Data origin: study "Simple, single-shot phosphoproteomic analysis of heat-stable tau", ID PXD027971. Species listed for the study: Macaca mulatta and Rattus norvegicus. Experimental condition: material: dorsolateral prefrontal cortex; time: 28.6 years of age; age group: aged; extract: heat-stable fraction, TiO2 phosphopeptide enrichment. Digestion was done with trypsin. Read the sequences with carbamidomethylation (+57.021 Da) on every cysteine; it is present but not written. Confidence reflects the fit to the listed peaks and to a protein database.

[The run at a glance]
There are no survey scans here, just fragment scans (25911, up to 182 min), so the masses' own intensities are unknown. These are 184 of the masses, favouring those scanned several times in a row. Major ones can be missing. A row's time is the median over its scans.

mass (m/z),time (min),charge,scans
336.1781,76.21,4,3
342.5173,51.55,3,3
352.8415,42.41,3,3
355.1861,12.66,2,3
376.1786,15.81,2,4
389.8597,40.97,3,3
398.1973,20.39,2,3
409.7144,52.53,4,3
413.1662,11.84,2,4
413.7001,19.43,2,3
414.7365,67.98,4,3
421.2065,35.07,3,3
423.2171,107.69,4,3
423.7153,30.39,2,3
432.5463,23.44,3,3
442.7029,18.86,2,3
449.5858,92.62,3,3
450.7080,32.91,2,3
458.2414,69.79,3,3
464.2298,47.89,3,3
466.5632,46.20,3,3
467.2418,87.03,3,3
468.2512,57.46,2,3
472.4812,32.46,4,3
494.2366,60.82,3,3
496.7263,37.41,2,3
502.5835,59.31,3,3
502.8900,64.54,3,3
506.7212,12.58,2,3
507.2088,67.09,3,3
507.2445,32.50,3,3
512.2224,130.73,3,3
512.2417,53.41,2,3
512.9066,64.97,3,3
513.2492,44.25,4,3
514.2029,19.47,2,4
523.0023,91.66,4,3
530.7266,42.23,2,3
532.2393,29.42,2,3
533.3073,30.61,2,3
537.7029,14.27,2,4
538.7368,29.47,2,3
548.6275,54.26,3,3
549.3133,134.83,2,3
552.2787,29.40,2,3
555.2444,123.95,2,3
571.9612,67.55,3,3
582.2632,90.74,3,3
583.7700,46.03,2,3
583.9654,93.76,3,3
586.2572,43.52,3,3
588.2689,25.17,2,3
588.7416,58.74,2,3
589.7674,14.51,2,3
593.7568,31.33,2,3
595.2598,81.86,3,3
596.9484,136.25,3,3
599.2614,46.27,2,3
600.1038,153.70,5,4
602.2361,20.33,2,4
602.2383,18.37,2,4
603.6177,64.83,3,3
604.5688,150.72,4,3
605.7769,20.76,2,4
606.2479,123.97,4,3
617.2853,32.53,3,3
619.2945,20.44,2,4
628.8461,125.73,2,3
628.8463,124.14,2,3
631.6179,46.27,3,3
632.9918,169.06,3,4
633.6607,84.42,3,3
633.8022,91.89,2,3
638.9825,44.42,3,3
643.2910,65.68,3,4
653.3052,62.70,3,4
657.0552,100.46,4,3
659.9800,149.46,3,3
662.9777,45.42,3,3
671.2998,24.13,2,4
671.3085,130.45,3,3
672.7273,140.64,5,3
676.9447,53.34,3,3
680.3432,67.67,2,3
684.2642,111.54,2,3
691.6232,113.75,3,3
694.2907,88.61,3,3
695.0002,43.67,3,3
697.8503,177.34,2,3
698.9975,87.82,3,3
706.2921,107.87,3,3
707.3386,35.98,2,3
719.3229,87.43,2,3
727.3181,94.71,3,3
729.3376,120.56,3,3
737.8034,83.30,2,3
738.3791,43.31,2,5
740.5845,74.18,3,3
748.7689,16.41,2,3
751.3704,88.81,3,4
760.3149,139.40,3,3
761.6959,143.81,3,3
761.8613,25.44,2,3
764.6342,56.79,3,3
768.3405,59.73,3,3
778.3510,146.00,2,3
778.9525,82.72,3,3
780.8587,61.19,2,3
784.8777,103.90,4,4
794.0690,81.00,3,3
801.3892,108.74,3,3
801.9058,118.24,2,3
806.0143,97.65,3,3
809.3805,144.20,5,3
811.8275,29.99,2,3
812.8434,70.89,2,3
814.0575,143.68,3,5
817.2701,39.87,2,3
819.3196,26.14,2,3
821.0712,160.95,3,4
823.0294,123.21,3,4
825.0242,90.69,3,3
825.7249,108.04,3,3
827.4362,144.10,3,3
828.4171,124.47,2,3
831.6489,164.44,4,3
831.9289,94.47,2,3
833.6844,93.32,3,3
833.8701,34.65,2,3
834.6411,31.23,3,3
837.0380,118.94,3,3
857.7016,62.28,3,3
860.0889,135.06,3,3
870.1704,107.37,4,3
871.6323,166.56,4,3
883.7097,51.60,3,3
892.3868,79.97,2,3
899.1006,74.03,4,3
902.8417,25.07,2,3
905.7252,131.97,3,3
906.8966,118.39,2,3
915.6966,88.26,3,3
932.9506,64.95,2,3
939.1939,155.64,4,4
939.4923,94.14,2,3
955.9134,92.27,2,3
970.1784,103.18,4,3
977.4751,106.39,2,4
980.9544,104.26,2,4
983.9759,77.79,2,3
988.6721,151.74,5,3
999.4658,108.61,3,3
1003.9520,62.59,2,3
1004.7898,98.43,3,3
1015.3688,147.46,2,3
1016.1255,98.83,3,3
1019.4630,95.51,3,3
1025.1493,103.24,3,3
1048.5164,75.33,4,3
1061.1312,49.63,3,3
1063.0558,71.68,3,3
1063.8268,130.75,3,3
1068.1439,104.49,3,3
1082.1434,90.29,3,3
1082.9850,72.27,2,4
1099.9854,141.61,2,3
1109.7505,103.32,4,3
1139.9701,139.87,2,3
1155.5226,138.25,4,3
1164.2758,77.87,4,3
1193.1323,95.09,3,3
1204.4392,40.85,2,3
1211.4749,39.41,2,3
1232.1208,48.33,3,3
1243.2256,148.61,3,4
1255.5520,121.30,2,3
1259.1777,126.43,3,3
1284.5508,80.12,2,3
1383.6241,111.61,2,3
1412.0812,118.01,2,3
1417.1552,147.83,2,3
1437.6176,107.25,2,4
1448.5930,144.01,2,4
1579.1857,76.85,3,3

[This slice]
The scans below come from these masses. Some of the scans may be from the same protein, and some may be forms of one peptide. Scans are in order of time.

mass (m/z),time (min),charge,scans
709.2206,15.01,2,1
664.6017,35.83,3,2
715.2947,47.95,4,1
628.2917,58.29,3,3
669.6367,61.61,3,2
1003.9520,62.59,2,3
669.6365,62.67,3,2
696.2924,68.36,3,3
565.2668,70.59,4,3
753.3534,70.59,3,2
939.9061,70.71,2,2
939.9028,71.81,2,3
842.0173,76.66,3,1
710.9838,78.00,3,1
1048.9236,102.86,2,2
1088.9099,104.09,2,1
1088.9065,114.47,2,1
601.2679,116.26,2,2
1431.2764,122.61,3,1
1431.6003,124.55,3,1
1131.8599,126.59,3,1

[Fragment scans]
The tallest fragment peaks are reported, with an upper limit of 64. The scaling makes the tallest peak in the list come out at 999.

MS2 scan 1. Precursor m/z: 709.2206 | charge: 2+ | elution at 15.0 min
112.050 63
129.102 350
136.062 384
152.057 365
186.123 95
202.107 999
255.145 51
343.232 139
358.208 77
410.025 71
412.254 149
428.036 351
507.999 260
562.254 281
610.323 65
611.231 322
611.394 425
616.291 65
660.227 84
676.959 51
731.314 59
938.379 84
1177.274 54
Identified fragments: y4 (358.208), y6 (616.291), y7 (731.314), b2 (186.123), y1-H2O (129.102), b3-H3PO4 (255.145), p-H3PO4 2+ (660.227)
Sequence: KGS(ph)S(ph)S(ph)DEEGGPK 0.85; something unlisted 0.15
Source protein: A kinase-anchoring proteins AKAP-5 and AKAP-12 calmodulin (CaM)-binding domain-containing protein (EGK_15252, G7MQ44)

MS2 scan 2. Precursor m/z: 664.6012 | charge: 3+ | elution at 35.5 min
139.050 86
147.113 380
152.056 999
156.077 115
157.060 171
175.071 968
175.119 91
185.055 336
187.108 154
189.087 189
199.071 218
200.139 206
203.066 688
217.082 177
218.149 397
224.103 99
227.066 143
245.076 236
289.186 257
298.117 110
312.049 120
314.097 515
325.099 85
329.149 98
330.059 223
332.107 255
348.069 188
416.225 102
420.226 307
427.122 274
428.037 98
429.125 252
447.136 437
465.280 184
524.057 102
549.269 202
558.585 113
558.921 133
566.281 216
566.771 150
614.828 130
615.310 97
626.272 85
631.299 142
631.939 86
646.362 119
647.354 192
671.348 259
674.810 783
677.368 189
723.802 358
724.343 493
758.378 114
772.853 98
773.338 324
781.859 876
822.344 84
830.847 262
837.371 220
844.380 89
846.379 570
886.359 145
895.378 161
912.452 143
Identified fragments: y1 (147.113), y2 (218.149), y3 (289.186), y4 (420.226), y5 (549.269), y6 (677.368), y12 2+ (723.802), y13 2+ (773.338), y14 2+ (830.847), b2 (203.066), b3 (332.107), b4 (447.136), y2-H2O (200.139), y10-H3PO4 2+ (566.771), y11-H3PO4 2+ (631.299), y12-H3PO4 2+ (674.810), y13-H3PO4 2+ (724.343), y14-H3PO4 2+ (781.859), y15-H3PO4 2+ (846.379), y15-H2O 2+ (886.359), b2-H2O (185.055), b3-H2O (314.097), b4-H2O (429.125), a2 (175.071), p-H3PO4 3+ (631.939), int(VS) (187.108), int(SE-CO) (189.087), int(SE-H2O) (199.071), int(SE) (217.082), int(ED-H2O) (227.066), int(ED) (245.076)
Sequence: DSEDVSERDS(ph)DKEMAAK 0.95
Source protein: A kinase-anchoring proteins AKAP-5 and AKAP-12 calmodulin (CaM)-binding domain-containing protein (EGK_15252, G7MQ44)

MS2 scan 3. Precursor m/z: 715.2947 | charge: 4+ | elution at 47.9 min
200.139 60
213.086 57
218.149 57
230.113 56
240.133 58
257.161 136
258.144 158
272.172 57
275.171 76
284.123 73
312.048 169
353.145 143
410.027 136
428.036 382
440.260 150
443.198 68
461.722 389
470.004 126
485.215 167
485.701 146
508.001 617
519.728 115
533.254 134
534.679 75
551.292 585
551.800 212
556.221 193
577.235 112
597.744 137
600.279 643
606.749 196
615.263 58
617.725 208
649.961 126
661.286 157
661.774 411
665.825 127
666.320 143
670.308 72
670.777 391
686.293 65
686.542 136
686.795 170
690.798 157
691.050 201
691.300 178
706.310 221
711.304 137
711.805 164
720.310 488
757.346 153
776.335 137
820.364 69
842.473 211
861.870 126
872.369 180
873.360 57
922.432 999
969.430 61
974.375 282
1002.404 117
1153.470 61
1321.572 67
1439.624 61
Identified fragments: y2 (275.171), y4 (533.254), y5 (670.308), y6 (757.346), y7 (872.369), y8 (969.430), y8 2+ (485.215), b5 (443.198), b10 (974.375), b11 2+ (556.221), b12 2+ (606.749), b13 2+ (670.777), b14 (1439.624), b14 2+ (720.310), b17 2+ (861.870), y2-H2O (257.161), y2-NH3 (258.144), y9-H3PO4 2+ (519.728), y10-H3PO4 (1153.470), y10-H3PO4 2+ (577.235), y10-NH3 2+ (617.725), y12-H3PO4 (1321.572), y12-H3PO4 2+ (661.286), b12-H2O 2+ (597.744), b13-H2O 2+ (661.774), b14-H2O 2+ (711.304), b14-NH3 2+ (711.805), b20-H3PO4 2+ (1002.404), p-H3PO4 4+ (690.798), int(PAD) (284.123), p-H3PO4 4+ isotope (691.050), p-H3PO4 4+ 2nd isotope (691.300)
Sequence: RGGGDEESGEHTQVPADS(ph)PDSHEEQK 0.99
Source protein: A kinase-anchoring proteins AKAP-5 and AKAP-12 calmodulin (CaM)-binding domain-containing protein (EGK_15252, G7MQ44)

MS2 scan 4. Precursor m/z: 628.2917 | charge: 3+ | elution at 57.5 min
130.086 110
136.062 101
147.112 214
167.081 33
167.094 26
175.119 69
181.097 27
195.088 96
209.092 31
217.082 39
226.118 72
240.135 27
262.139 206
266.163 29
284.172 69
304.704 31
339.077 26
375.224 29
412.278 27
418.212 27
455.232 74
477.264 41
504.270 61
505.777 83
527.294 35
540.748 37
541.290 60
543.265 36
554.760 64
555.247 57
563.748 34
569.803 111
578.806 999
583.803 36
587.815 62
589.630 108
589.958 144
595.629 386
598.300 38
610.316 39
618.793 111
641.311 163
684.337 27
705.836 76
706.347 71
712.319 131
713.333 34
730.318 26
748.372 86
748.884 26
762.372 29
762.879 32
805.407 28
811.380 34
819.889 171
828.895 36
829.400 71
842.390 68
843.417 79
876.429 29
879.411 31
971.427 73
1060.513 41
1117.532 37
Identified fragments: y1 (147.112), y2 (262.139), y3 (375.224), y4 (504.270), y7 (876.429), b3 (412.278), y1-NH3 (130.086), y6-H2O (730.318), y14-H3PO4 2+ (843.417), b8-H3PO4 2+ (455.232), b9-H2O (1117.532), b10-H3PO4 2+ (583.803), b11-H3PO4 2+ (641.311), b12-H3PO4 2+ (705.836), b13-H3PO4 2+ (762.372), b14-H3PO4 2+ (819.889), p-H3PO4 3+ (595.629), b13-H3PO4 2+ isotope (762.879)
Sequence: VRRPSES(ph)DKEDELDK 0.50; VRRPS(ph)ESDKEDELDK 0.45
Same sequence; the site is what is uncertain.
Source protein: A kinase-anchoring proteins AKAP-5 and AKAP-12 calmodulin (CaM)-binding domain-containing protein (EGK_15252, G7MQ44)

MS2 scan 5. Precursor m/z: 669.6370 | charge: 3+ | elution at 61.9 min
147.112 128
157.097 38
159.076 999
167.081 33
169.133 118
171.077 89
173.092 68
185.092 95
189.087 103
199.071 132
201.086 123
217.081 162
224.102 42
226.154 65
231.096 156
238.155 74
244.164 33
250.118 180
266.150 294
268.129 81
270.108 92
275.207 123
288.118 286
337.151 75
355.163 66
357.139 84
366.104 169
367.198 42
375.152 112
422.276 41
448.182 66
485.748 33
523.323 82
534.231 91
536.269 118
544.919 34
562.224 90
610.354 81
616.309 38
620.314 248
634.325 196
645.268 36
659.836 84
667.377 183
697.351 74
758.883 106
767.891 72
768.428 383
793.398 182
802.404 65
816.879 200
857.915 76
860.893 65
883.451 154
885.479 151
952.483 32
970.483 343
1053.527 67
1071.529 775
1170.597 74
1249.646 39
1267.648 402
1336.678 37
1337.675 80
Identified fragments: y1 (147.112), y2 (275.207), y3 (422.276), y4 (523.323), y5 (610.354), y6 (667.377), y7 (768.428), y8 (883.451), y9 (970.483), y9 2+ (485.748), y10 (1071.529), y10 2+ (536.269), y11 (1170.597), y12 (1267.648), y12 2+ (634.325), y15 2+ (816.879), b2 (159.076), b3 (288.118), b4 (375.152), y10-H2O (1053.527), y12-H2O (1249.646), y13-H3PO4 (1336.678), y15-H3PO4 2+ (767.891), b3-H2O (270.108), b4-H2O (357.139), int(SP-CO) (157.097), int(SP-H2O) (167.081), int(TS-H2O) (171.077), int(AE-CO) (173.092), int(SP) (185.092), int(TS) (189.087), int(ES-H2O) (199.071), int(AE) (201.086), int(ES) (217.081), int(PTS(ph)) (366.104), int(PTS(ph)PV) (562.224)
Sequence: SAESPTS(ph)PVTSDTGSTFKK 0.90; SAESPT(ph)SPVTSDTGSTFKK 0.10
Same sequence; the site is what is uncertain.
Source protein: A kinase-anchoring proteins AKAP-5 and AKAP-12 calmodulin (CaM)-binding domain-containing protein (EGK_15252, G7MQ44)

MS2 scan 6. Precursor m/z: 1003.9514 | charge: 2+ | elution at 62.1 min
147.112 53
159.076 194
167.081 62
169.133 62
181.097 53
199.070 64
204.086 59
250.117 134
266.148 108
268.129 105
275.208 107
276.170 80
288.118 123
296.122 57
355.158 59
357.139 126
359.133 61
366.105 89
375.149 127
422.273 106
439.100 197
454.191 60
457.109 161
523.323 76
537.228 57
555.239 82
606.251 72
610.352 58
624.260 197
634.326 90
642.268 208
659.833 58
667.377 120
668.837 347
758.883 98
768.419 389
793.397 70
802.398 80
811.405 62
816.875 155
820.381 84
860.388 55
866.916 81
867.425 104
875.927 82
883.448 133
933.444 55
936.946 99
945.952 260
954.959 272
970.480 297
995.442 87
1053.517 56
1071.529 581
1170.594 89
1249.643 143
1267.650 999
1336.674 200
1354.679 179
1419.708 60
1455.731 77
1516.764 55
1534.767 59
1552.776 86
The same neutral mass as scan 5, at another charge and at about the same time. Shared peaks include scan 5's y7, y8, y9, y10, y11, y12, y12 2+ and y15 2+.
Identified fragments: y1 (147.112), y2 (275.208), y3 (422.273), y4 (523.323), y5 (610.352), y6 (667.377), y7 (768.419), y8 (883.448), y9 (970.480), y10 (1071.529), y11 (1170.594), y12 (1267.650), y12 2+ (634.326), y15 2+ (816.875), y16 2+ (860.388), b2 (159.076), b3 (288.118), b4 (375.149), y10-H2O (1053.517), y12-H2O (1249.643), y13-H3PO4 (1336.674), y13-H3PO4 2+ (668.837), y15-H3PO4 (1534.767), y16-H3PO4 2+ (811.405), y17-H3PO4 2+ (875.927), b4-H2O (357.139), b5-H2O (454.191), b6-H2O (555.239), b7-H3PO4 (642.268), p-H3PO4 2+ (954.959), p-NH3 2+ (995.442), int(FK) (276.170), int(PTS(ph)) (366.105)
Sequence: SAESPTS(ph)PVTSDTGSTFKK 0.90; SAES(ph)PTSPVTSDTGSTFKK 0.05
Same sequence; the site is what is uncertain.
Source protein: A kinase-anchoring proteins AKAP-5 and AKAP-12 calmodulin (CaM)-binding domain-containing protein (EGK_15252, G7MQ44)

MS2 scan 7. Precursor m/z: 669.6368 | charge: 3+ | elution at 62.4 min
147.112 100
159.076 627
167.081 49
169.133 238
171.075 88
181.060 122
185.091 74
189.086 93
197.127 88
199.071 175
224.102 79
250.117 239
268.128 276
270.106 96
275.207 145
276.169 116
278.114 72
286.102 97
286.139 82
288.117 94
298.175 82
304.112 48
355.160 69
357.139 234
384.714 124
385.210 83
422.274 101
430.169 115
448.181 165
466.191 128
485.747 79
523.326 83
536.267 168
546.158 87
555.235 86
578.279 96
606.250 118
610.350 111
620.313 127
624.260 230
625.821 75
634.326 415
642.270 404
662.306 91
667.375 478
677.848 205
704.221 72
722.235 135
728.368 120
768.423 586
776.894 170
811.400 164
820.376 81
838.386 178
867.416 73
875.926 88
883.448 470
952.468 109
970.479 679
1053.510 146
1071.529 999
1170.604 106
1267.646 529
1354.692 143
Same neutral mass as scan 6, at another charge and at about the same time. A modification may sit on another residue here, which would move the fragments between the two sites. Recurring here: that scan's y6, y7, y8, y9, y10, y11, y12 and y12 2+.
Identified fragments: y1 (147.112), y2 (275.207), y3 (422.274), y4 (523.326), y5 (610.350), y6 (667.375), y7 (768.423), y7 2+ (384.714), y8 (883.448), y9 (970.479), y9 2+ (485.747), y10 (1071.529), y10 2+ (536.267), y11 (1170.604), y12 (1267.646), y12 2+ (634.326), y13 (1354.692), y13 2+ (677.848), y14 2+ (728.368), y15 2+ (776.894), b2 (159.076), b3 (288.117), y9-H2O (952.468), y10-H2O (1053.510), y12-NH3 2+ (625.821), y16-H3PO4 2+ (811.400), y17-H3PO4 2+ (875.926), b3-H2O (270.106), b4-H3PO4 (357.139), b6-H3PO4 (555.235), b7-H3PO4 (642.270), b7-H2O (722.235), b9-H3PO4 (838.386), int(SP-H2O) (167.081), int(PV-CO) (169.133), int(TS-H2O) (171.075), int(SP) (185.091), int(TS) (189.086), int(PV) (197.127), int(PTS-H2O) (268.128), int(FK) (276.169), int(TSD-H2O) (286.102), int(PTS) (286.139), int(PVT) (298.175), int(TSD) (304.112)
Sequence: SAES(ph)PTSPVTSDTGSTFKK 0.99
Source protein: A kinase-anchoring proteins AKAP-5 and AKAP-12 calmodulin (CaM)-binding domain-containing protein (EGK_15252, G7MQ44)

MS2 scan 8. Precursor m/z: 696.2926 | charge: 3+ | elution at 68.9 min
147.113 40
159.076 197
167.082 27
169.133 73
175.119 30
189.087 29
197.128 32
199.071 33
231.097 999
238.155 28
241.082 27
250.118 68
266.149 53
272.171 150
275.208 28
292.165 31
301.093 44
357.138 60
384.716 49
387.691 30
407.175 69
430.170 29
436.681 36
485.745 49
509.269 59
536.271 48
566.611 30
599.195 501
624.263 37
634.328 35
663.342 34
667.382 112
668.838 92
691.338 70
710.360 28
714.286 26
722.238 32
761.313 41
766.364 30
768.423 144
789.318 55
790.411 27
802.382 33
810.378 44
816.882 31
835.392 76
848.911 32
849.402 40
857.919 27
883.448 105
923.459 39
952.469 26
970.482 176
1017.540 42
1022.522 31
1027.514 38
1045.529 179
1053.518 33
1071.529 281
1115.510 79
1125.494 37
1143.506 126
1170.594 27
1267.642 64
Against scan 5, this peptide measures about 79.97 Da heavier. The peaks in common include that scan's y9, y9 2+, y10, y10 2+, y11, y12, y12 2+ and y15 2+.
Identified fragments: y1 (147.113), y2 (275.208), y6 (667.382), y7 (768.423), y7 2+ (384.716), y8 (883.448), y9 (970.482), y9 2+ (485.745), y10 (1071.529), y10 2+ (536.271), y11 (1170.594), y12 (1267.642), y12 2+ (634.328), y15 2+ (816.882), b2 (159.076), y9-H2O (952.469), y10-H2O (1053.518), y13-H3PO4 2+ (668.838), b4-H3PO4 (357.138), b7-H3PO4 (722.238)
Sequence: SAES(ph)PTS(ph)PVTSDTGSTFKK 0.98
Source protein: A kinase-anchoring proteins AKAP-5 and AKAP-12 calmodulin (CaM)-binding domain-containing protein (EGK_15252, G7MQ44)

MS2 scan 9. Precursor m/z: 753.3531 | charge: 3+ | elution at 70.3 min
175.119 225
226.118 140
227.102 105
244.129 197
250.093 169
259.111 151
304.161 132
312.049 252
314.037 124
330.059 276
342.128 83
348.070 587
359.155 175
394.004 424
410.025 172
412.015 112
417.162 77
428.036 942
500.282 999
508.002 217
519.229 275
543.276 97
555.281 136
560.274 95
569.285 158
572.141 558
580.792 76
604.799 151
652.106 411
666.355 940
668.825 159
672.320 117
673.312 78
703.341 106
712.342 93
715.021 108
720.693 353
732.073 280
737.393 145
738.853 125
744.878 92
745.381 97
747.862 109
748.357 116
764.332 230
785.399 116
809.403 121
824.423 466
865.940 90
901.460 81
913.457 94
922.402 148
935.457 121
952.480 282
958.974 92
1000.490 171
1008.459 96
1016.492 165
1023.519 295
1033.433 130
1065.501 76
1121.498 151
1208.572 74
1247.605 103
Identified fragments: y1 (175.119), y2 (304.161), y4 (500.282), y6 (764.332), y8 (922.402), y10 (1121.498), b2 (244.129), b3 (359.155), b5 (543.276), b6 (672.320), b7 (785.399), b8 (913.457), b9 (1000.490), b10 2+ (569.285), b11 2+ (604.799), b12 2+ (668.825), b13 2+ (712.342), b14 2+ (747.862), y6-H3PO4 (666.355), y7-H3PO4 (737.393), y8-H3PO4 (824.423), y9-H3PO4 (952.480), y9-NH3 (1033.433), y10-H3PO4 (1023.519), y11-H3PO4 2+ (580.792), y12-H3PO4 (1247.605), y14-H3PO4 2+ (744.878), y15-H3PO4 2+ (809.403), y16-H3PO4 2+ (865.940), y17-H3PO4 2+ (901.460), y18-H3PO4 2+ (958.974), y19-H3PO4 2+ (1016.492), b2-H2O (226.118), b2-NH3 (227.102), b3-NH3 (342.128), b10-H2O 2+ (560.274), b13-H2O 2+ (703.341), b14-H2O 2+ (738.853), p-H3PO4 3+ (720.693), y14-H3PO4 2+ isotope (745.381), b14 2+ isotope (748.357)
Sequence: KDDALELQSHAQSAPS(ph)PVER 0.99
Source protein: A kinase-anchoring proteins AKAP-5 and AKAP-12 calmodulin (CaM)-binding domain-containing protein (EGK_15252, G7MQ44)

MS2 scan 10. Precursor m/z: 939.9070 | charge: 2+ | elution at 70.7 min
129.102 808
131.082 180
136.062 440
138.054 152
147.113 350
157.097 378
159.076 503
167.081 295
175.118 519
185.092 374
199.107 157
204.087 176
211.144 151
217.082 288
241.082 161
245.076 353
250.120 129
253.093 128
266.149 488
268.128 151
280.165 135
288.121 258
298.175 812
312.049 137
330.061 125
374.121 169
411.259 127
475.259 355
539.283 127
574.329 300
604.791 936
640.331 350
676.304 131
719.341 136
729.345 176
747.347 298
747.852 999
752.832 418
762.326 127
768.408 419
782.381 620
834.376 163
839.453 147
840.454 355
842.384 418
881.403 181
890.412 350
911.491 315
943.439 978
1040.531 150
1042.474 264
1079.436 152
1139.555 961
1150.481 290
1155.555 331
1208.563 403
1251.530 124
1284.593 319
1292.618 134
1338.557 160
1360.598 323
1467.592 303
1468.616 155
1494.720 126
Compared with scan 6, this peptide measures about 128.09 Da lighter. Recurring here: scan 6's b2, b3 and y1. Moved by the same mass: that scan's y6 to 539.283 (y5 here), y7 to 640.331 (y6 here), y9 to 842.384 (y8 here), y10 to 943.439 (y9 here), y12 to 1139.555 (y11 here).
Identified fragments: y1 (147.113), y5 (539.283), y6 (640.331), y8 (842.384), y9 (943.439), y11 (1139.555), y14 2+ (752.832), b2 (159.076), b3 (288.121), y1-H2O (129.102), y12-H3PO4 (1208.563), y12-H3PO4 2+ (604.791), a2 (131.082), int(PVT-H2O) (280.165), int(PVT) (298.175)
Sequence: SAESPTS(ph)PVTSDTGSTFK 0.98
Source protein: A kinase-anchoring proteins AKAP-5 and AKAP-12 calmodulin (CaM)-binding domain-containing protein (EGK_15252, G7MQ44)

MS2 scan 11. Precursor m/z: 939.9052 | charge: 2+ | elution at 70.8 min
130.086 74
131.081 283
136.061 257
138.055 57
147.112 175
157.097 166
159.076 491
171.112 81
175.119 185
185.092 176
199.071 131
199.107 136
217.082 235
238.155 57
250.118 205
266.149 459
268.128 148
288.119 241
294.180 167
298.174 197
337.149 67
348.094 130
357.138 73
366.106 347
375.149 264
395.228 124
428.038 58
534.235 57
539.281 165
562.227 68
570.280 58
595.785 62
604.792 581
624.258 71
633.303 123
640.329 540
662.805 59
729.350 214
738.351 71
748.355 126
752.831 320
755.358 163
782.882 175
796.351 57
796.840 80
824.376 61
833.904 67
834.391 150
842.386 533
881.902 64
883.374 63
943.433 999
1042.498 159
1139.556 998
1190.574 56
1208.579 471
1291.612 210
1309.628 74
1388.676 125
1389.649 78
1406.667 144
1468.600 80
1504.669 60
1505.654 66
The same precursor as scan 10 and at about the same time. Recurring here: scan 10's b3, y1, y5, y6, y8, y9, y11 and y14 2+.
Identified fragments: y1 (147.112), y2 (294.180), y3 (395.228), y5 (539.281), y6 (640.329), y7 (755.358), y8 (842.386), y9 (943.433), y10 (1042.498), y11 (1139.556), y11 2+ (570.280), y14 2+ (752.831), y15 2+ (796.351), b2 (159.076), b3 (288.119), b4 (375.149), y1-NH3 (130.086), y8-H2O (824.376), y12-H3PO4 (1208.579), y12-H3PO4 2+ (604.792), y13-H3PO4 (1309.628), y14-H3PO4 (1406.667), b4-H2O (357.138), a2 (131.081), int(SP-CO) (157.097), int(PT-CO) (171.112), int(SP) (185.092), int(ES-H2O) (199.071), int(PT) (199.107), int(ES) (217.082), int(PVT) (298.174), int(PTS(ph)-H2O) (348.094), int(PTS(ph)) (366.106), int(PTS(ph)PV) (562.227)
Sequence: SAESPTS(ph)PVTSDTGSTFK 0.98
Source protein: A kinase-anchoring proteins AKAP-5 and AKAP-12 calmodulin (CaM)-binding domain-containing protein (EGK_15252, G7MQ44)

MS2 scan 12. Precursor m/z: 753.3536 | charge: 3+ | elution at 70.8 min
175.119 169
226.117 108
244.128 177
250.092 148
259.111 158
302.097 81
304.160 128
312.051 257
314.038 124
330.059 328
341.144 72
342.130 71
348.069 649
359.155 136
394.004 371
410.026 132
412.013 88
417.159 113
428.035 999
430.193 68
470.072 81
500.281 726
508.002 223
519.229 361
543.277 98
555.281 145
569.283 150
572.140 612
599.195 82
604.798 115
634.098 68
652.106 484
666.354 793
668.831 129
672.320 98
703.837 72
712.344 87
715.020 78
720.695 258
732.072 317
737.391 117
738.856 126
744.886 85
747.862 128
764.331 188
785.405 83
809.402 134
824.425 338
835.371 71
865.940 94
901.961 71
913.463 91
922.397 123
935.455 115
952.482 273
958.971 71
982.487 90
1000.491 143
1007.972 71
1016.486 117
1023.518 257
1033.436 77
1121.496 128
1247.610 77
Same precursor as scan 9. Shared peaks include scan 9's b13 2+, b14 2+, y1, y2, y4, y6, y8 and y10.
Identified fragments: y1 (175.119), y2 (304.160), y4 (500.281), y6 (764.331), y7 (835.371), y8 (922.397), y10 (1121.496), y18 2+ (1007.972), b2 (244.128), b3 (359.155), b4 (430.193), b5 (543.277), b6 (672.320), b7 (785.405), b8 (913.463), b9 (1000.491), b10 2+ (569.283), b11 2+ (604.798), b12 2+ (668.831), b13 2+ (712.344), b14 2+ (747.862), y6-H3PO4 (666.354), y7-H3PO4 (737.391), y8-H3PO4 (824.425), y9-H3PO4 (952.482), y9-NH3 (1033.436), y10-H3PO4 (1023.518), y12-H3PO4 (1247.610), y14-H3PO4 2+ (744.886), y15-H3PO4 2+ (809.402), y16-H3PO4 2+ (865.940), y18-H3PO4 2+ (958.971), y19-H3PO4 2+ (1016.486), b2-H2O (226.117), b3-H2O (341.144), b3-NH3 (342.130), b9-H2O (982.487), b13-NH3 2+ (703.837), b14-H2O 2+ (738.856), p-H3PO4 3+ (720.695), int(DDA) (302.097)
Sequence: KDDALELQSHAQSAPS(ph)PVER 0.99
Source protein: A kinase-anchoring proteins AKAP-5 and AKAP-12 calmodulin (CaM)-binding domain-containing protein (EGK_15252, G7MQ44)

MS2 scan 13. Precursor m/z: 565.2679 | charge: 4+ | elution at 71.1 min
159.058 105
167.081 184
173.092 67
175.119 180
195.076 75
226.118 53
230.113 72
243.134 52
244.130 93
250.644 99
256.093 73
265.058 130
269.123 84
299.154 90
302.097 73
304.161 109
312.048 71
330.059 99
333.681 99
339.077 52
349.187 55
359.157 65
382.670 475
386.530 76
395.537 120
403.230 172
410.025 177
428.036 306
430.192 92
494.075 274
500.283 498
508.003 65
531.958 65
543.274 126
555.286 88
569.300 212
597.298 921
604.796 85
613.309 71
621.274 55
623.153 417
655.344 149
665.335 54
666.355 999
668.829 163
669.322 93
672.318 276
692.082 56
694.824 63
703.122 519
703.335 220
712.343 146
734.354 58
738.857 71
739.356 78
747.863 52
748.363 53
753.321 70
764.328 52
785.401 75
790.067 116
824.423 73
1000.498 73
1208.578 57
Same neutral mass as scan 12, at another charge and at about the same time. Shared peaks include that scan's b11 2+, b12 2+, b13 2+, b14 2+, y1, y2, y4 and y6.
Identified fragments: y1 (175.119), y2 (304.161), y3 (403.230), y4 (500.283), y4 2+ (250.644), y6 (764.328), y6 2+ (382.670), b2 (244.130), b3 (359.157), b4 (430.192), b5 (543.274), b6 (672.318), b7 (785.401), b9 (1000.498), b11 (1208.578), b11 2+ (604.796), b12 2+ (668.829), b13 2+ (712.343), b14 2+ (747.863), y5-H3PO4 (569.300), y6-H3PO4 (666.355), y6-H3PO4 2+ (333.681), y8-H3PO4 (824.423), y11-NH3 2+ (621.274), b2-H2O (226.118), b13-H2O 2+ (703.335), b14-H2O 2+ (738.857), b14-NH3 2+ (739.356), int(LE) (243.134), int(PS(ph)) (265.058), int(DDA) (302.097), b14 2+ isotope (748.363)
Sequence: KDDALELQSHAQSAPS(ph)PVER 0.99
Source protein: A kinase-anchoring proteins AKAP-5 and AKAP-12 calmodulin (CaM)-binding domain-containing protein (EGK_15252, G7MQ44)

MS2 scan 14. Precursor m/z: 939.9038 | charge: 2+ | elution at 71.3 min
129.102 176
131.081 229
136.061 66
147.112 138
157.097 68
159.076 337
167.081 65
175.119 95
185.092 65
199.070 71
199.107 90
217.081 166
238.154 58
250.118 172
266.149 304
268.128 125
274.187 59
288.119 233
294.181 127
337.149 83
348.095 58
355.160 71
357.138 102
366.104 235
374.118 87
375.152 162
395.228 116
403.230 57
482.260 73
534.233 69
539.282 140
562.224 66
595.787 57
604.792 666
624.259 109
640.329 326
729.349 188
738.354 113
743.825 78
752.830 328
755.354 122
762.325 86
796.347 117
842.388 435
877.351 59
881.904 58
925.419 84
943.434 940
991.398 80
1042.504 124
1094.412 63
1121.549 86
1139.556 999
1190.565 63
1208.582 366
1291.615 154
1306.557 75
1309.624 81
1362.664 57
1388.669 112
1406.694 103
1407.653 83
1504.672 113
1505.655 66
Same precursor as scan 11. The peaks in common include that scan's y6, y7, y8, y9, y10, y11, y14 2+ and y15 2+.
Identified fragments: y1 (147.112), y2 (294.181), y3 (395.228), y4 (482.260), y5 (539.282), y6 (640.329), y7 (755.354), y8 (842.388), y9 (943.434), y10 (1042.504), y11 (1139.556), y12 (1306.557), y14 2+ (752.830), y15 2+ (796.347), b2 (159.076), b3 (288.119), b4 (375.152), y1-H2O (129.102), y9-H2O (925.419), y11-H2O (1121.549), y12-H3PO4 (1208.582), y12-H3PO4 2+ (604.792), y13-H3PO4 (1309.624), y14-H2O 2+ (743.825), b4-H2O (357.138), a2 (131.081), int(SP-CO) (157.097), int(SP-H2O) (167.081), int(SP) (185.092), int(ES-H2O) (199.070), int(PT) (199.107), int(ES) (217.081), int(PTS(ph)-H2O) (348.095), int(PTS(ph)) (366.104), int(PTS(ph)PV) (562.224)
Sequence: SAESPTS(ph)PVTSDTGSTFK 0.99
Source protein: A kinase-anchoring proteins AKAP-5 and AKAP-12 calmodulin (CaM)-binding domain-containing protein (EGK_15252, G7MQ44)

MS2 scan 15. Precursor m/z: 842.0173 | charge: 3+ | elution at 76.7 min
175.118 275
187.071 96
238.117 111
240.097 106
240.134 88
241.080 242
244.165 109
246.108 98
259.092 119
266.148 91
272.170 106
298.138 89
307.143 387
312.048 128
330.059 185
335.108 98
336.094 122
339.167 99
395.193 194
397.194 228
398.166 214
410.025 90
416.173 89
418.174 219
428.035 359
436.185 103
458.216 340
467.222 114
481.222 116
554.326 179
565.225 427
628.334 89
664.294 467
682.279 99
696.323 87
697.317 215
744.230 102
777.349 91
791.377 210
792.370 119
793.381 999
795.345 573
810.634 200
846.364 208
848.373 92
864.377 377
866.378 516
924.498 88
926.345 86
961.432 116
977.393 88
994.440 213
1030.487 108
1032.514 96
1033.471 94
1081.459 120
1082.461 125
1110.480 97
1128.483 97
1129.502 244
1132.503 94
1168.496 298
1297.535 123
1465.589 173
Identified fragments: y2 (307.143), y3 (436.185), y4 (565.225), y5 (664.294), y6 (795.345), y6 2+ (398.166), y7 (866.378), y8 (994.440), y9 (1081.459), y10 (1168.496), y11 (1297.535), b6 (682.279), y3-H2O (418.174), y7-H2O (848.373), y8-NH3 (977.393), b2-H2O (240.097), b2-NH3 (241.080), b7-H2O (777.349), b8-H3PO4 (864.377), b9-H3PO4 (961.432), b9-H3PO4 2+ (481.222), int(EE) (259.092), int(PPA) (266.148), int(PAE) (298.138), int(PPAE) (395.193), y9 isotope (1082.461)
Sequence: EQSHAEIS(ph)PPAESSQAMVEECK 0.90; EQS(ph)HAEISPPAESSQAMVEECK 0.10
Same sequence; the site is what is uncertain.
Source protein: A kinase-anchoring proteins AKAP-5 and AKAP-12 calmodulin (CaM)-binding domain-containing protein (EGK_15252, G7MQ44)

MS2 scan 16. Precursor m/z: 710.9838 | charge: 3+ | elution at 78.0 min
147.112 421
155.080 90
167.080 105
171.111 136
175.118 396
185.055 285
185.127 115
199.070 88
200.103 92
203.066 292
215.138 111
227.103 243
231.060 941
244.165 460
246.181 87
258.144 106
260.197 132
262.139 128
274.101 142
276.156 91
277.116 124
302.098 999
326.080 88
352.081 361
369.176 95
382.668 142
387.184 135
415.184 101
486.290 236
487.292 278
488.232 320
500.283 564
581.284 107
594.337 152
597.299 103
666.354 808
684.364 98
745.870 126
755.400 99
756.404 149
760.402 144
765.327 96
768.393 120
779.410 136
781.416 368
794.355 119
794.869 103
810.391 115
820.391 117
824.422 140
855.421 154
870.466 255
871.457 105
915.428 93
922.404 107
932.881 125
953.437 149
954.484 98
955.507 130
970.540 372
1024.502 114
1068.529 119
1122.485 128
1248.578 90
Against scan 9, this peptide measures about 127.11 Da lighter. The peaks in common include that scan's y1, y4 and y8.
Identified fragments: y1 (175.118), y4 (500.283), y6 (684.364), y7 (755.400), y8 (922.404), y10 (1122.485), y14 2+ (794.355), y16 2+ (915.428), b2 (231.060), b3 (302.098), b4 (415.184), y6-H2O (666.354), y8-H3PO4 (824.422), y10-H3PO4 (1024.502), y11-H3PO4 2+ (581.284), y12-H3PO4 (1248.578), a2 (203.066), a3 (274.101), a4 (387.184), int(AL) (185.127)
Sequence: DDALELQSHAQ(deam)S(ph)APSPVER 0.90
Source protein: A kinase-anchoring proteins AKAP-5 and AKAP-12 calmodulin (CaM)-binding domain-containing protein (EGK_15252, G7MQ44)

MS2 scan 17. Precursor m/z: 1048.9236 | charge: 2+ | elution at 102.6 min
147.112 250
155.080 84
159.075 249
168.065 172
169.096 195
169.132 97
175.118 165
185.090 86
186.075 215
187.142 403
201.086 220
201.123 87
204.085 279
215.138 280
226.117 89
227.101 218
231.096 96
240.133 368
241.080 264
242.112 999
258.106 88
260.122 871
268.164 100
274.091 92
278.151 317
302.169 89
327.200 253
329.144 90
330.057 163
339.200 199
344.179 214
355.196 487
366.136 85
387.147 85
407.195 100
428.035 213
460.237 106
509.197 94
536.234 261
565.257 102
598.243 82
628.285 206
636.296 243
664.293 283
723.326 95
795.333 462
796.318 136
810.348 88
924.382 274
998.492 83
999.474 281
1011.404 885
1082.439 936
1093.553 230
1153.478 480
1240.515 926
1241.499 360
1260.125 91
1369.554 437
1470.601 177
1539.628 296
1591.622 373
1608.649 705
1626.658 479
Identified fragments: y1 (147.112), y2 (278.151), y3 (407.195), y4 (536.234), y5 (664.293), y6 (795.333), y7 (924.382), y8 (1011.404), y9 (1082.439), y10 (1153.478), y11 (1240.515), y12 (1369.554), y13 (1470.601), b2 (159.075), b3 (260.122), b5 (460.237), y14-H3PO4 (1539.628), y15-H3PO4 (1626.658), b3-H2O (242.112), b4-H2O (355.196), int(TL-CO) (187.142), int(LS) (201.123), int(TL) (215.138), int(TE) (231.096), int(QE) (258.106), int(TLS) (302.169), int(QEE) (387.147)
Sequence: SATLSS(ph)TESAASEMQEEMK 0.90; SATLS(ph)STESAASEMQEEMK 0.05
Same sequence; the site is what is uncertain.
Source protein: A kinase-anchoring proteins AKAP-5 and AKAP-12 calmodulin (CaM)-binding domain-containing protein (EGK_15252, G7MQ44)

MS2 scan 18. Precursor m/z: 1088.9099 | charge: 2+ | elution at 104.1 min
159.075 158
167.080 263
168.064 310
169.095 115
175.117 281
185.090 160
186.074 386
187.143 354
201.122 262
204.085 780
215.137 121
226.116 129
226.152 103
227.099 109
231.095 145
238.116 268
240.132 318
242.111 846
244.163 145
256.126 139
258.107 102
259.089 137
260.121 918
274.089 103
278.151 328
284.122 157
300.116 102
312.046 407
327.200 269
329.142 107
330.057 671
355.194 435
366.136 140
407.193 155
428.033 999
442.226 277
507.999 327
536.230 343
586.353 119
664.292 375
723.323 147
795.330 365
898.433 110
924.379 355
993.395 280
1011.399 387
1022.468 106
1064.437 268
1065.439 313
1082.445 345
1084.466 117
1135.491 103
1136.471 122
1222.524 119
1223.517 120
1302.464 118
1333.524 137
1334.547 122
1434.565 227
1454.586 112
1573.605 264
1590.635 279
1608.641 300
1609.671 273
Against scan 17, the neutral mass is about 79.97 Da heavier. The peaks in common include that scan's y2, y3, y4, y5, y6, y7, y8 and y9.
Identified fragments: y2 (278.151), y3 (407.193), y4 (536.230), y5 (664.292), y6 (795.330), y7 (924.379), y8 (1011.399), y9 (1082.445), b2 (159.075), b3 (260.121), y8-H2O (993.395), y9-H2O (1064.437), y11-H2O (1302.464), b3-H2O (242.111), b4-H2O (355.194), b5-H3PO4 (442.226), y9-H2O isotope (1065.439)
Sequence: SATLS(ph)STES(ph)AASEMQEEMK 0.50; SATLSS(ph)TES(ph)AASEMQEEMK 0.20; SATLSST(ph)ES(ph)AASEMQEEMK 0.15; SATLS(ph)ST(ph)ESAASEMQEEMK 0.05
Same sequence; the site is what is uncertain.
Source protein: A kinase-anchoring proteins AKAP-5 and AKAP-12 calmodulin (CaM)-binding domain-containing protein (EGK_15252, G7MQ44)

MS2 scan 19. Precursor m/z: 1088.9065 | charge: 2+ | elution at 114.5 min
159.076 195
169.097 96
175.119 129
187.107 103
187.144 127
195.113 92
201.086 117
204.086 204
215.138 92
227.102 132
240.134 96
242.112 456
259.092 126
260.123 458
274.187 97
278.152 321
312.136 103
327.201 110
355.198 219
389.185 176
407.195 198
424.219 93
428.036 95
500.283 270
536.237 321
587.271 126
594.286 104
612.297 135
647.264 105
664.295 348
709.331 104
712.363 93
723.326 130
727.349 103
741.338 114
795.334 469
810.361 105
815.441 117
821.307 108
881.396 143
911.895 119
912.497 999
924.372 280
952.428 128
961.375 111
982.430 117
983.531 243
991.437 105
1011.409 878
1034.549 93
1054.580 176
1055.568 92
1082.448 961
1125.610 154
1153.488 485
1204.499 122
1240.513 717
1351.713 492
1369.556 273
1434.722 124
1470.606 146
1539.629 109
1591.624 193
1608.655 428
Against scan 17, the neutral mass is about 79.97 Da heavier. The peaks in common include scan 17's y6, y7, y8, y9, y10, y11, y12 and y13.
Identified fragments: y2 (278.152), y3 (407.195), y4 (536.237), y5 (664.295), y6 (795.334), y7 (924.372), y8 (1011.409), y9 (1082.448), y10 (1153.488), y11 (1240.513), y12 (1369.556), y13 (1470.606), b2 (159.076), b3 (260.123), y3-H2O (389.185), y5-NH3 (647.264), y14-H3PO4 (1539.629), b3-H2O (242.112), b4-H2O (355.198), int(TL-CO) (187.144), int(TL) (215.138), int(EE) (259.092)
Sequence: SATLS(ph)S(ph)TESAASEMQEEMK 0.90
Source protein: A kinase-anchoring proteins AKAP-5 and AKAP-12 calmodulin (CaM)-binding domain-containing protein (EGK_15252, G7MQ44)

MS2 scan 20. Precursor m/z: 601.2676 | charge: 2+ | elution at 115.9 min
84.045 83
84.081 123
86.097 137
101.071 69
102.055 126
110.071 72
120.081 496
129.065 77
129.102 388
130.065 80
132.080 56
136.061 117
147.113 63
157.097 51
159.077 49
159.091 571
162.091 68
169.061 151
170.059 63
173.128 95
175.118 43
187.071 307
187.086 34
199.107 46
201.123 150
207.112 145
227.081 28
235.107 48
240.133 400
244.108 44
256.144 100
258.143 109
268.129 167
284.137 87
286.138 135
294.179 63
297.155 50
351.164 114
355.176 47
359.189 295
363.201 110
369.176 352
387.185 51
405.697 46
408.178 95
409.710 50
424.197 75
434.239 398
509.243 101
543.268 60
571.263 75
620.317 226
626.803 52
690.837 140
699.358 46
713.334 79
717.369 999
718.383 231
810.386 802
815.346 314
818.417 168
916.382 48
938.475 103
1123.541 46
Identified fragments: y1 (147.113), y2 (294.179), y6 (815.346), y6 2+ (408.178), y7 (916.382), b2 (187.071), b3 (286.138), b4 (387.185), y1-H2O (129.102), y3-H3PO4 (363.201), y4-H3PO4 (434.239), y5-H3PO4 (620.317), y6-H3PO4 (717.369), y6-H3PO4 2+ (359.189), y7-H3PO4 (818.417), y7-H3PO4 2+ (409.710), b2-H2O (169.061), b3-H2O (268.129), b4-H2O (369.176), b8-H3PO4 (810.386), a1 (102.055), a2 (159.077), a3 (258.143), int(GV) (157.097), int(VT-CO) (173.128), int(TP) (199.107), int(VT) (201.123), int(PW-CO) (256.144), int(PW) (284.137), int(PWA) (355.176), imm. E-H2O (84.045), imm. K-NH3 (84.081), imm. F (120.081), imm. W (159.091)
Sequence: EGVTPWAS(ph)FK 0.99
Source protein: A kinase-anchoring proteins AKAP-5 and AKAP-12 calmodulin (CaM)-binding domain-containing protein (EGK_15252, G7MQ44)

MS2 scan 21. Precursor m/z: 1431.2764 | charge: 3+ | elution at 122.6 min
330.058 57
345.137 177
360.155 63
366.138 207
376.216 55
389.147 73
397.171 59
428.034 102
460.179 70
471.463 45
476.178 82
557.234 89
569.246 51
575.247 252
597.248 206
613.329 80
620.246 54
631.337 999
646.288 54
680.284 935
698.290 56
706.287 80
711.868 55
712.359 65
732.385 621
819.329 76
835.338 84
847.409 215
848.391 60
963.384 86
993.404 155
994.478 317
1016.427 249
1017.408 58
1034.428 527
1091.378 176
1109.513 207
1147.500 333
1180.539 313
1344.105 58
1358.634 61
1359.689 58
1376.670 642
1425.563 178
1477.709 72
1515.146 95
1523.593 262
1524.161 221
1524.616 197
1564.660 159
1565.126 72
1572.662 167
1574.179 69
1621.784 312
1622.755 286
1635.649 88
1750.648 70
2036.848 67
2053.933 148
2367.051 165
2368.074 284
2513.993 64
Identified fragments: y3 (376.216), y6 (631.337), y7 (732.385), y8 (847.409), y9 (994.478), y10 (1109.513), y11 (1180.539), y13 (1376.670), y14 (1477.709), y16 (1621.784), y20 (2053.933), y23 (2367.051), y30 2+ (1572.662), b3 (345.137), b4 (476.178), b5 (575.247), b6 (706.287), b7 (835.338), b8 (963.384), b9 (1034.428), b10 (1147.500), y6-H2O (613.329), y13-H2O (1358.634), y29-H2O 2+ (1515.146), b5-H2O (557.234), b9-H2O (1016.427), b9-NH3 (1017.408), int(EMV) (360.155), int(QEM) (389.147), int(PPDS) (397.171), int(PPDSAE) (597.248), y23 isotope (2368.074)
Sequence: SQEMVMEQAIPPDSAET(ph)PTDSETDGSTPVADFDTPGTTQK as its M+1 isotope 0.50; SQEMVMEQAIPPDS(ph)AETPTDSETDGSTPVADFDTPGTTQK as its M+1 isotope 0.35
Same sequence; the site is what is uncertain.
Source protein: A kinase-anchoring proteins AKAP-5 and AKAP-12 calmodulin (CaM)-binding domain-containing protein (EGK_15252, G7MQ44)

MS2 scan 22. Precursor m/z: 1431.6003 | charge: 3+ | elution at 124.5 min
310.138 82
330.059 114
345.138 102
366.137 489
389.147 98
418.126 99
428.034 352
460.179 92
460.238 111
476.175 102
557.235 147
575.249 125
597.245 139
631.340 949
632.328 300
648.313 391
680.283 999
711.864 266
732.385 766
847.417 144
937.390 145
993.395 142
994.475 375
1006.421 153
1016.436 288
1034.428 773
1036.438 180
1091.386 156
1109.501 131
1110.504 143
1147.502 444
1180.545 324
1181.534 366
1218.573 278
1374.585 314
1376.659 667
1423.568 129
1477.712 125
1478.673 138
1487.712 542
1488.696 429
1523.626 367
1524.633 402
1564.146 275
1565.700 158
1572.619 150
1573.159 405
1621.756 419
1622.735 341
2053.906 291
Identified fragments: y6 (631.340), y7 (732.385), y8 (847.417), y9 (994.475), y10 (1109.501), y11 (1180.545), y13 (1376.659), y14 (1477.712), y16 (1621.756), y20 (2053.906), y26 2+ (1374.585), y30 2+ (1572.619), b3 (345.138), b4 (476.175), b5 (575.249), b9 (1034.428), b10 (1147.502), y4-NH3 (460.238), y30-NH3 2+ (1564.146), b5-H2O (557.235), a9 (1006.421), int(PPD) (310.138), int(QEM) (389.147), int(PPDSAE) (597.245), y10 isotope (1110.504)
Sequence: SQEMVMEQAIPPDSAET(ph)PTDSETDGSTPVADFDTPGTTQK as its M+2 isotope 0.60; SQEMVMEQAIPPDS(ph)AETPTDSETDGSTPVADFDTPGTTQK as its M+2 isotope 0.15; SQEMVMEQAIPPDSAETPTDS(ph)ETDGSTPVADFDTPGTTQK as its M+2 isotope 0.05; SQEMVMEQAIPPDSAETPT(ph)DSETDGSTPVADFDTPGTTQK as its M+2 isotope 0.05
Same sequence; the site is what is uncertain.
Source protein: A kinase-anchoring proteins AKAP-5 and AKAP-12 calmodulin (CaM)-binding domain-containing protein (EGK_15252, G7MQ44)

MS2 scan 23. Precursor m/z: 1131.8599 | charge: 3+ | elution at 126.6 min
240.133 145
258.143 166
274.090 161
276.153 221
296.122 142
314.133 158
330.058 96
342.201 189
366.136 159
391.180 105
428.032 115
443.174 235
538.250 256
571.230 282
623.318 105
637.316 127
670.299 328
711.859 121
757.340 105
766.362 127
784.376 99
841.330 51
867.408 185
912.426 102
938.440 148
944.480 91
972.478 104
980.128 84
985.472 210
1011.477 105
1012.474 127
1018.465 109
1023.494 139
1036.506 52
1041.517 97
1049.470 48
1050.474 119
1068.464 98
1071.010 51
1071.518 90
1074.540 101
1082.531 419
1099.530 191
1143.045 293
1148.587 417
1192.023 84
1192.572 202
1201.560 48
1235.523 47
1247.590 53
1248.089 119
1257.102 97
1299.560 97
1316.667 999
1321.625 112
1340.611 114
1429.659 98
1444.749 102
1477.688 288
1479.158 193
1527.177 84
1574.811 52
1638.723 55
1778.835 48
Identified fragments: y2 (276.153), y3 (391.180), y4 (538.250), y5 (637.316), y6 (766.362), y7 (867.408), y8 (938.440), y10 (1148.587), y12 (1316.667), y13 (1444.749), y18 2+ (972.478), y19 2+ (1036.506), y22 2+ (1192.023), b3 (342.201), b7 (784.376), b8 (912.426), y2-H2O (258.143), y20-H3PO4 2+ (1071.010), y21-H3PO4 2+ (1099.530), y22-H3PO4 2+ (1143.045), y23-H3PO4 2+ (1192.572), y28-H3PO4 2+ (1477.688), y30-H2O 2+ (1638.723), int(PSE-H2O) (296.122), int(PSE) (314.133), int(PSEE) (443.174), int(PSEEQ) (571.230), int(PSEEQV) (670.299), y20-H3PO4 2+ isotope (1071.518)
Sequence: VELPSEEQVSGS(ph)QGPSEEKPAPLATEVFDEK 0.90
Source protein: A kinase-anchoring proteins AKAP-5 and AKAP-12 calmodulin (CaM)-binding domain-containing protein (EGK_15252, G7MQ44)

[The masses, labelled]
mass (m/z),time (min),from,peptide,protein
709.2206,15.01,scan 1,KGS(ph)S(ph)S(ph)DEEGGPK,A kinase-anchoring proteins AKAP-5 and AKAP-12 calmodulin (CaM)-binding domain-containing protein (G7MQ44)
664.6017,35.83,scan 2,DSEDVSERDS(ph)DKEMAAK,A kinase-anchoring proteins AKAP-5 and AKAP-12 calmodulin (CaM)-binding domain-containing protein (G7MQ44)
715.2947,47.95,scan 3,RGGGDEESGEHTQVPADS(ph)PDSHEEQK,A kinase-anchoring proteins AKAP-5 and AKAP-12 calmodulin (CaM)-binding domain-containing protein (G7MQ44)
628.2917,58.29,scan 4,VRRPSES(ph)DKEDELDK (site uncertain),A kinase-anchoring proteins AKAP-5 and AKAP-12 calmodulin (CaM)-binding domain-containing protein (G7MQ44)
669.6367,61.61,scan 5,SAESPTS(ph)PVTSDTGSTFKK (site uncertain),A kinase-anchoring proteins AKAP-5 and AKAP-12 calmodulin (CaM)-binding domain-containing protein (G7MQ44)
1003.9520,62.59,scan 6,SAESPTS(ph)PVTSDTGSTFKK (site uncertain),A kinase-anchoring proteins AKAP-5 and AKAP-12 calmodulin (CaM)-binding domain-containing protein (G7MQ44)
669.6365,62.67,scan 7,SAES(ph)PTSPVTSDTGSTFKK,A kinase-anchoring proteins AKAP-5 and AKAP-12 calmodulin (CaM)-binding domain-containing protein (G7MQ44)
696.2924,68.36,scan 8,SAES(ph)PTS(ph)PVTSDTGSTFKK,A kinase-anchoring proteins AKAP-5 and AKAP-12 calmodulin (CaM)-binding domain-containing protein (G7MQ44)
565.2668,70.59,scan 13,KDDALELQSHAQSAPS(ph)PVER,A kinase-anchoring proteins AKAP-5 and AKAP-12 calmodulin (CaM)-binding domain-containing protein (G7MQ44)
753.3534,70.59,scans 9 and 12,KDDALELQSHAQSAPS(ph)PVER,A kinase-anchoring proteins AKAP-5 and AKAP-12 calmodulin (CaM)-binding domain-containing protein (G7MQ44)
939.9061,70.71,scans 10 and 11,SAESPTS(ph)PVTSDTGSTFK,A kinase-anchoring proteins AKAP-5 and AKAP-12 calmodulin (CaM)-binding domain-containing protein (G7MQ44)
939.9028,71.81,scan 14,SAESPTS(ph)PVTSDTGSTFK,A kinase-anchoring proteins AKAP-5 and AKAP-12 calmodulin (CaM)-binding domain-containing protein (G7MQ44)
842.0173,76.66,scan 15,EQSHAEIS(ph)PPAESSQAMVEECK (site uncertain),A kinase-anchoring proteins AKAP-5 and AKAP-12 calmodulin (CaM)-binding domain-containing protein (G7MQ44)
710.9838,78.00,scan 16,DDALELQSHAQ(deam)S(ph)APSPVER,A kinase-anchoring proteins AKAP-5 and AKAP-12 calmodulin (CaM)-binding domain-containing protein (G7MQ44)
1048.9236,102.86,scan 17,SATLSS(ph)TESAASEMQEEMK (site uncertain),A kinase-anchoring proteins AKAP-5 and AKAP-12 calmodulin (CaM)-binding domain-containing protein (G7MQ44)
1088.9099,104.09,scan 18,SATLS(ph)STES(ph)AASEMQEEMK (site uncertain),A kinase-anchoring proteins AKAP-5 and AKAP-12 calmodulin (CaM)-binding domain-containing protein (G7MQ44)
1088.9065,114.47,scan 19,SATLS(ph)S(ph)TESAASEMQEEMK,A kinase-anchoring proteins AKAP-5 and AKAP-12 calmodulin (CaM)-binding domain-containing protein (G7MQ44)
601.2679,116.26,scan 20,EGVTPWAS(ph)FK,A kinase-anchoring proteins AKAP-5 and AKAP-12 calmodulin (CaM)-binding domain-containing protein (G7MQ44)
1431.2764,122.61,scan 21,SQEMVMEQAIPPDSAET(ph)PTDSETDGSTPVADFDTPGTTQK as its M+1 isotope (site uncertain),A kinase-anchoring proteins AKAP-5 and AKAP-12 calmodulin (CaM)-binding domain-containing protein (G7MQ44)
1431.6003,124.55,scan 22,SQEMVMEQAIPPDSAET(ph)PTDSETDGSTPVADFDTPGTTQK as its M+2 isotope (site uncertain),A kinase-anchoring proteins AKAP-5 and AKAP-12 calmodulin (CaM)-binding domain-containing protein (G7MQ44)
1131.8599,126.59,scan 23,VELPSEEQVSGS(ph)QGPSEEKPAPLATEVFDEK,A kinase-anchoring proteins AKAP-5 and AKAP-12 calmodulin (CaM)-binding domain-containing protein (G7MQ44)

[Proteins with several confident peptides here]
- Scans 1, 2, 3, 4, 5, 6, 7, 8, 9, 10, 11, 12, 13, 14, 15, 16, 17, 18, 19, 20, 21, 22 and 23: 13 peptides of A kinase-anchoring proteins AKAP-5 and AKAP-12 calmodulin (CaM)-binding domain-containing protein (EGK_15252, G7MQ44). These scans cover residues 57-73, 192-213, 227-245, 324-354, 483-508, 551-560, 569-583, 586-604, 640-651, 1095-1134 and 1262-1281 of its 1729 residues.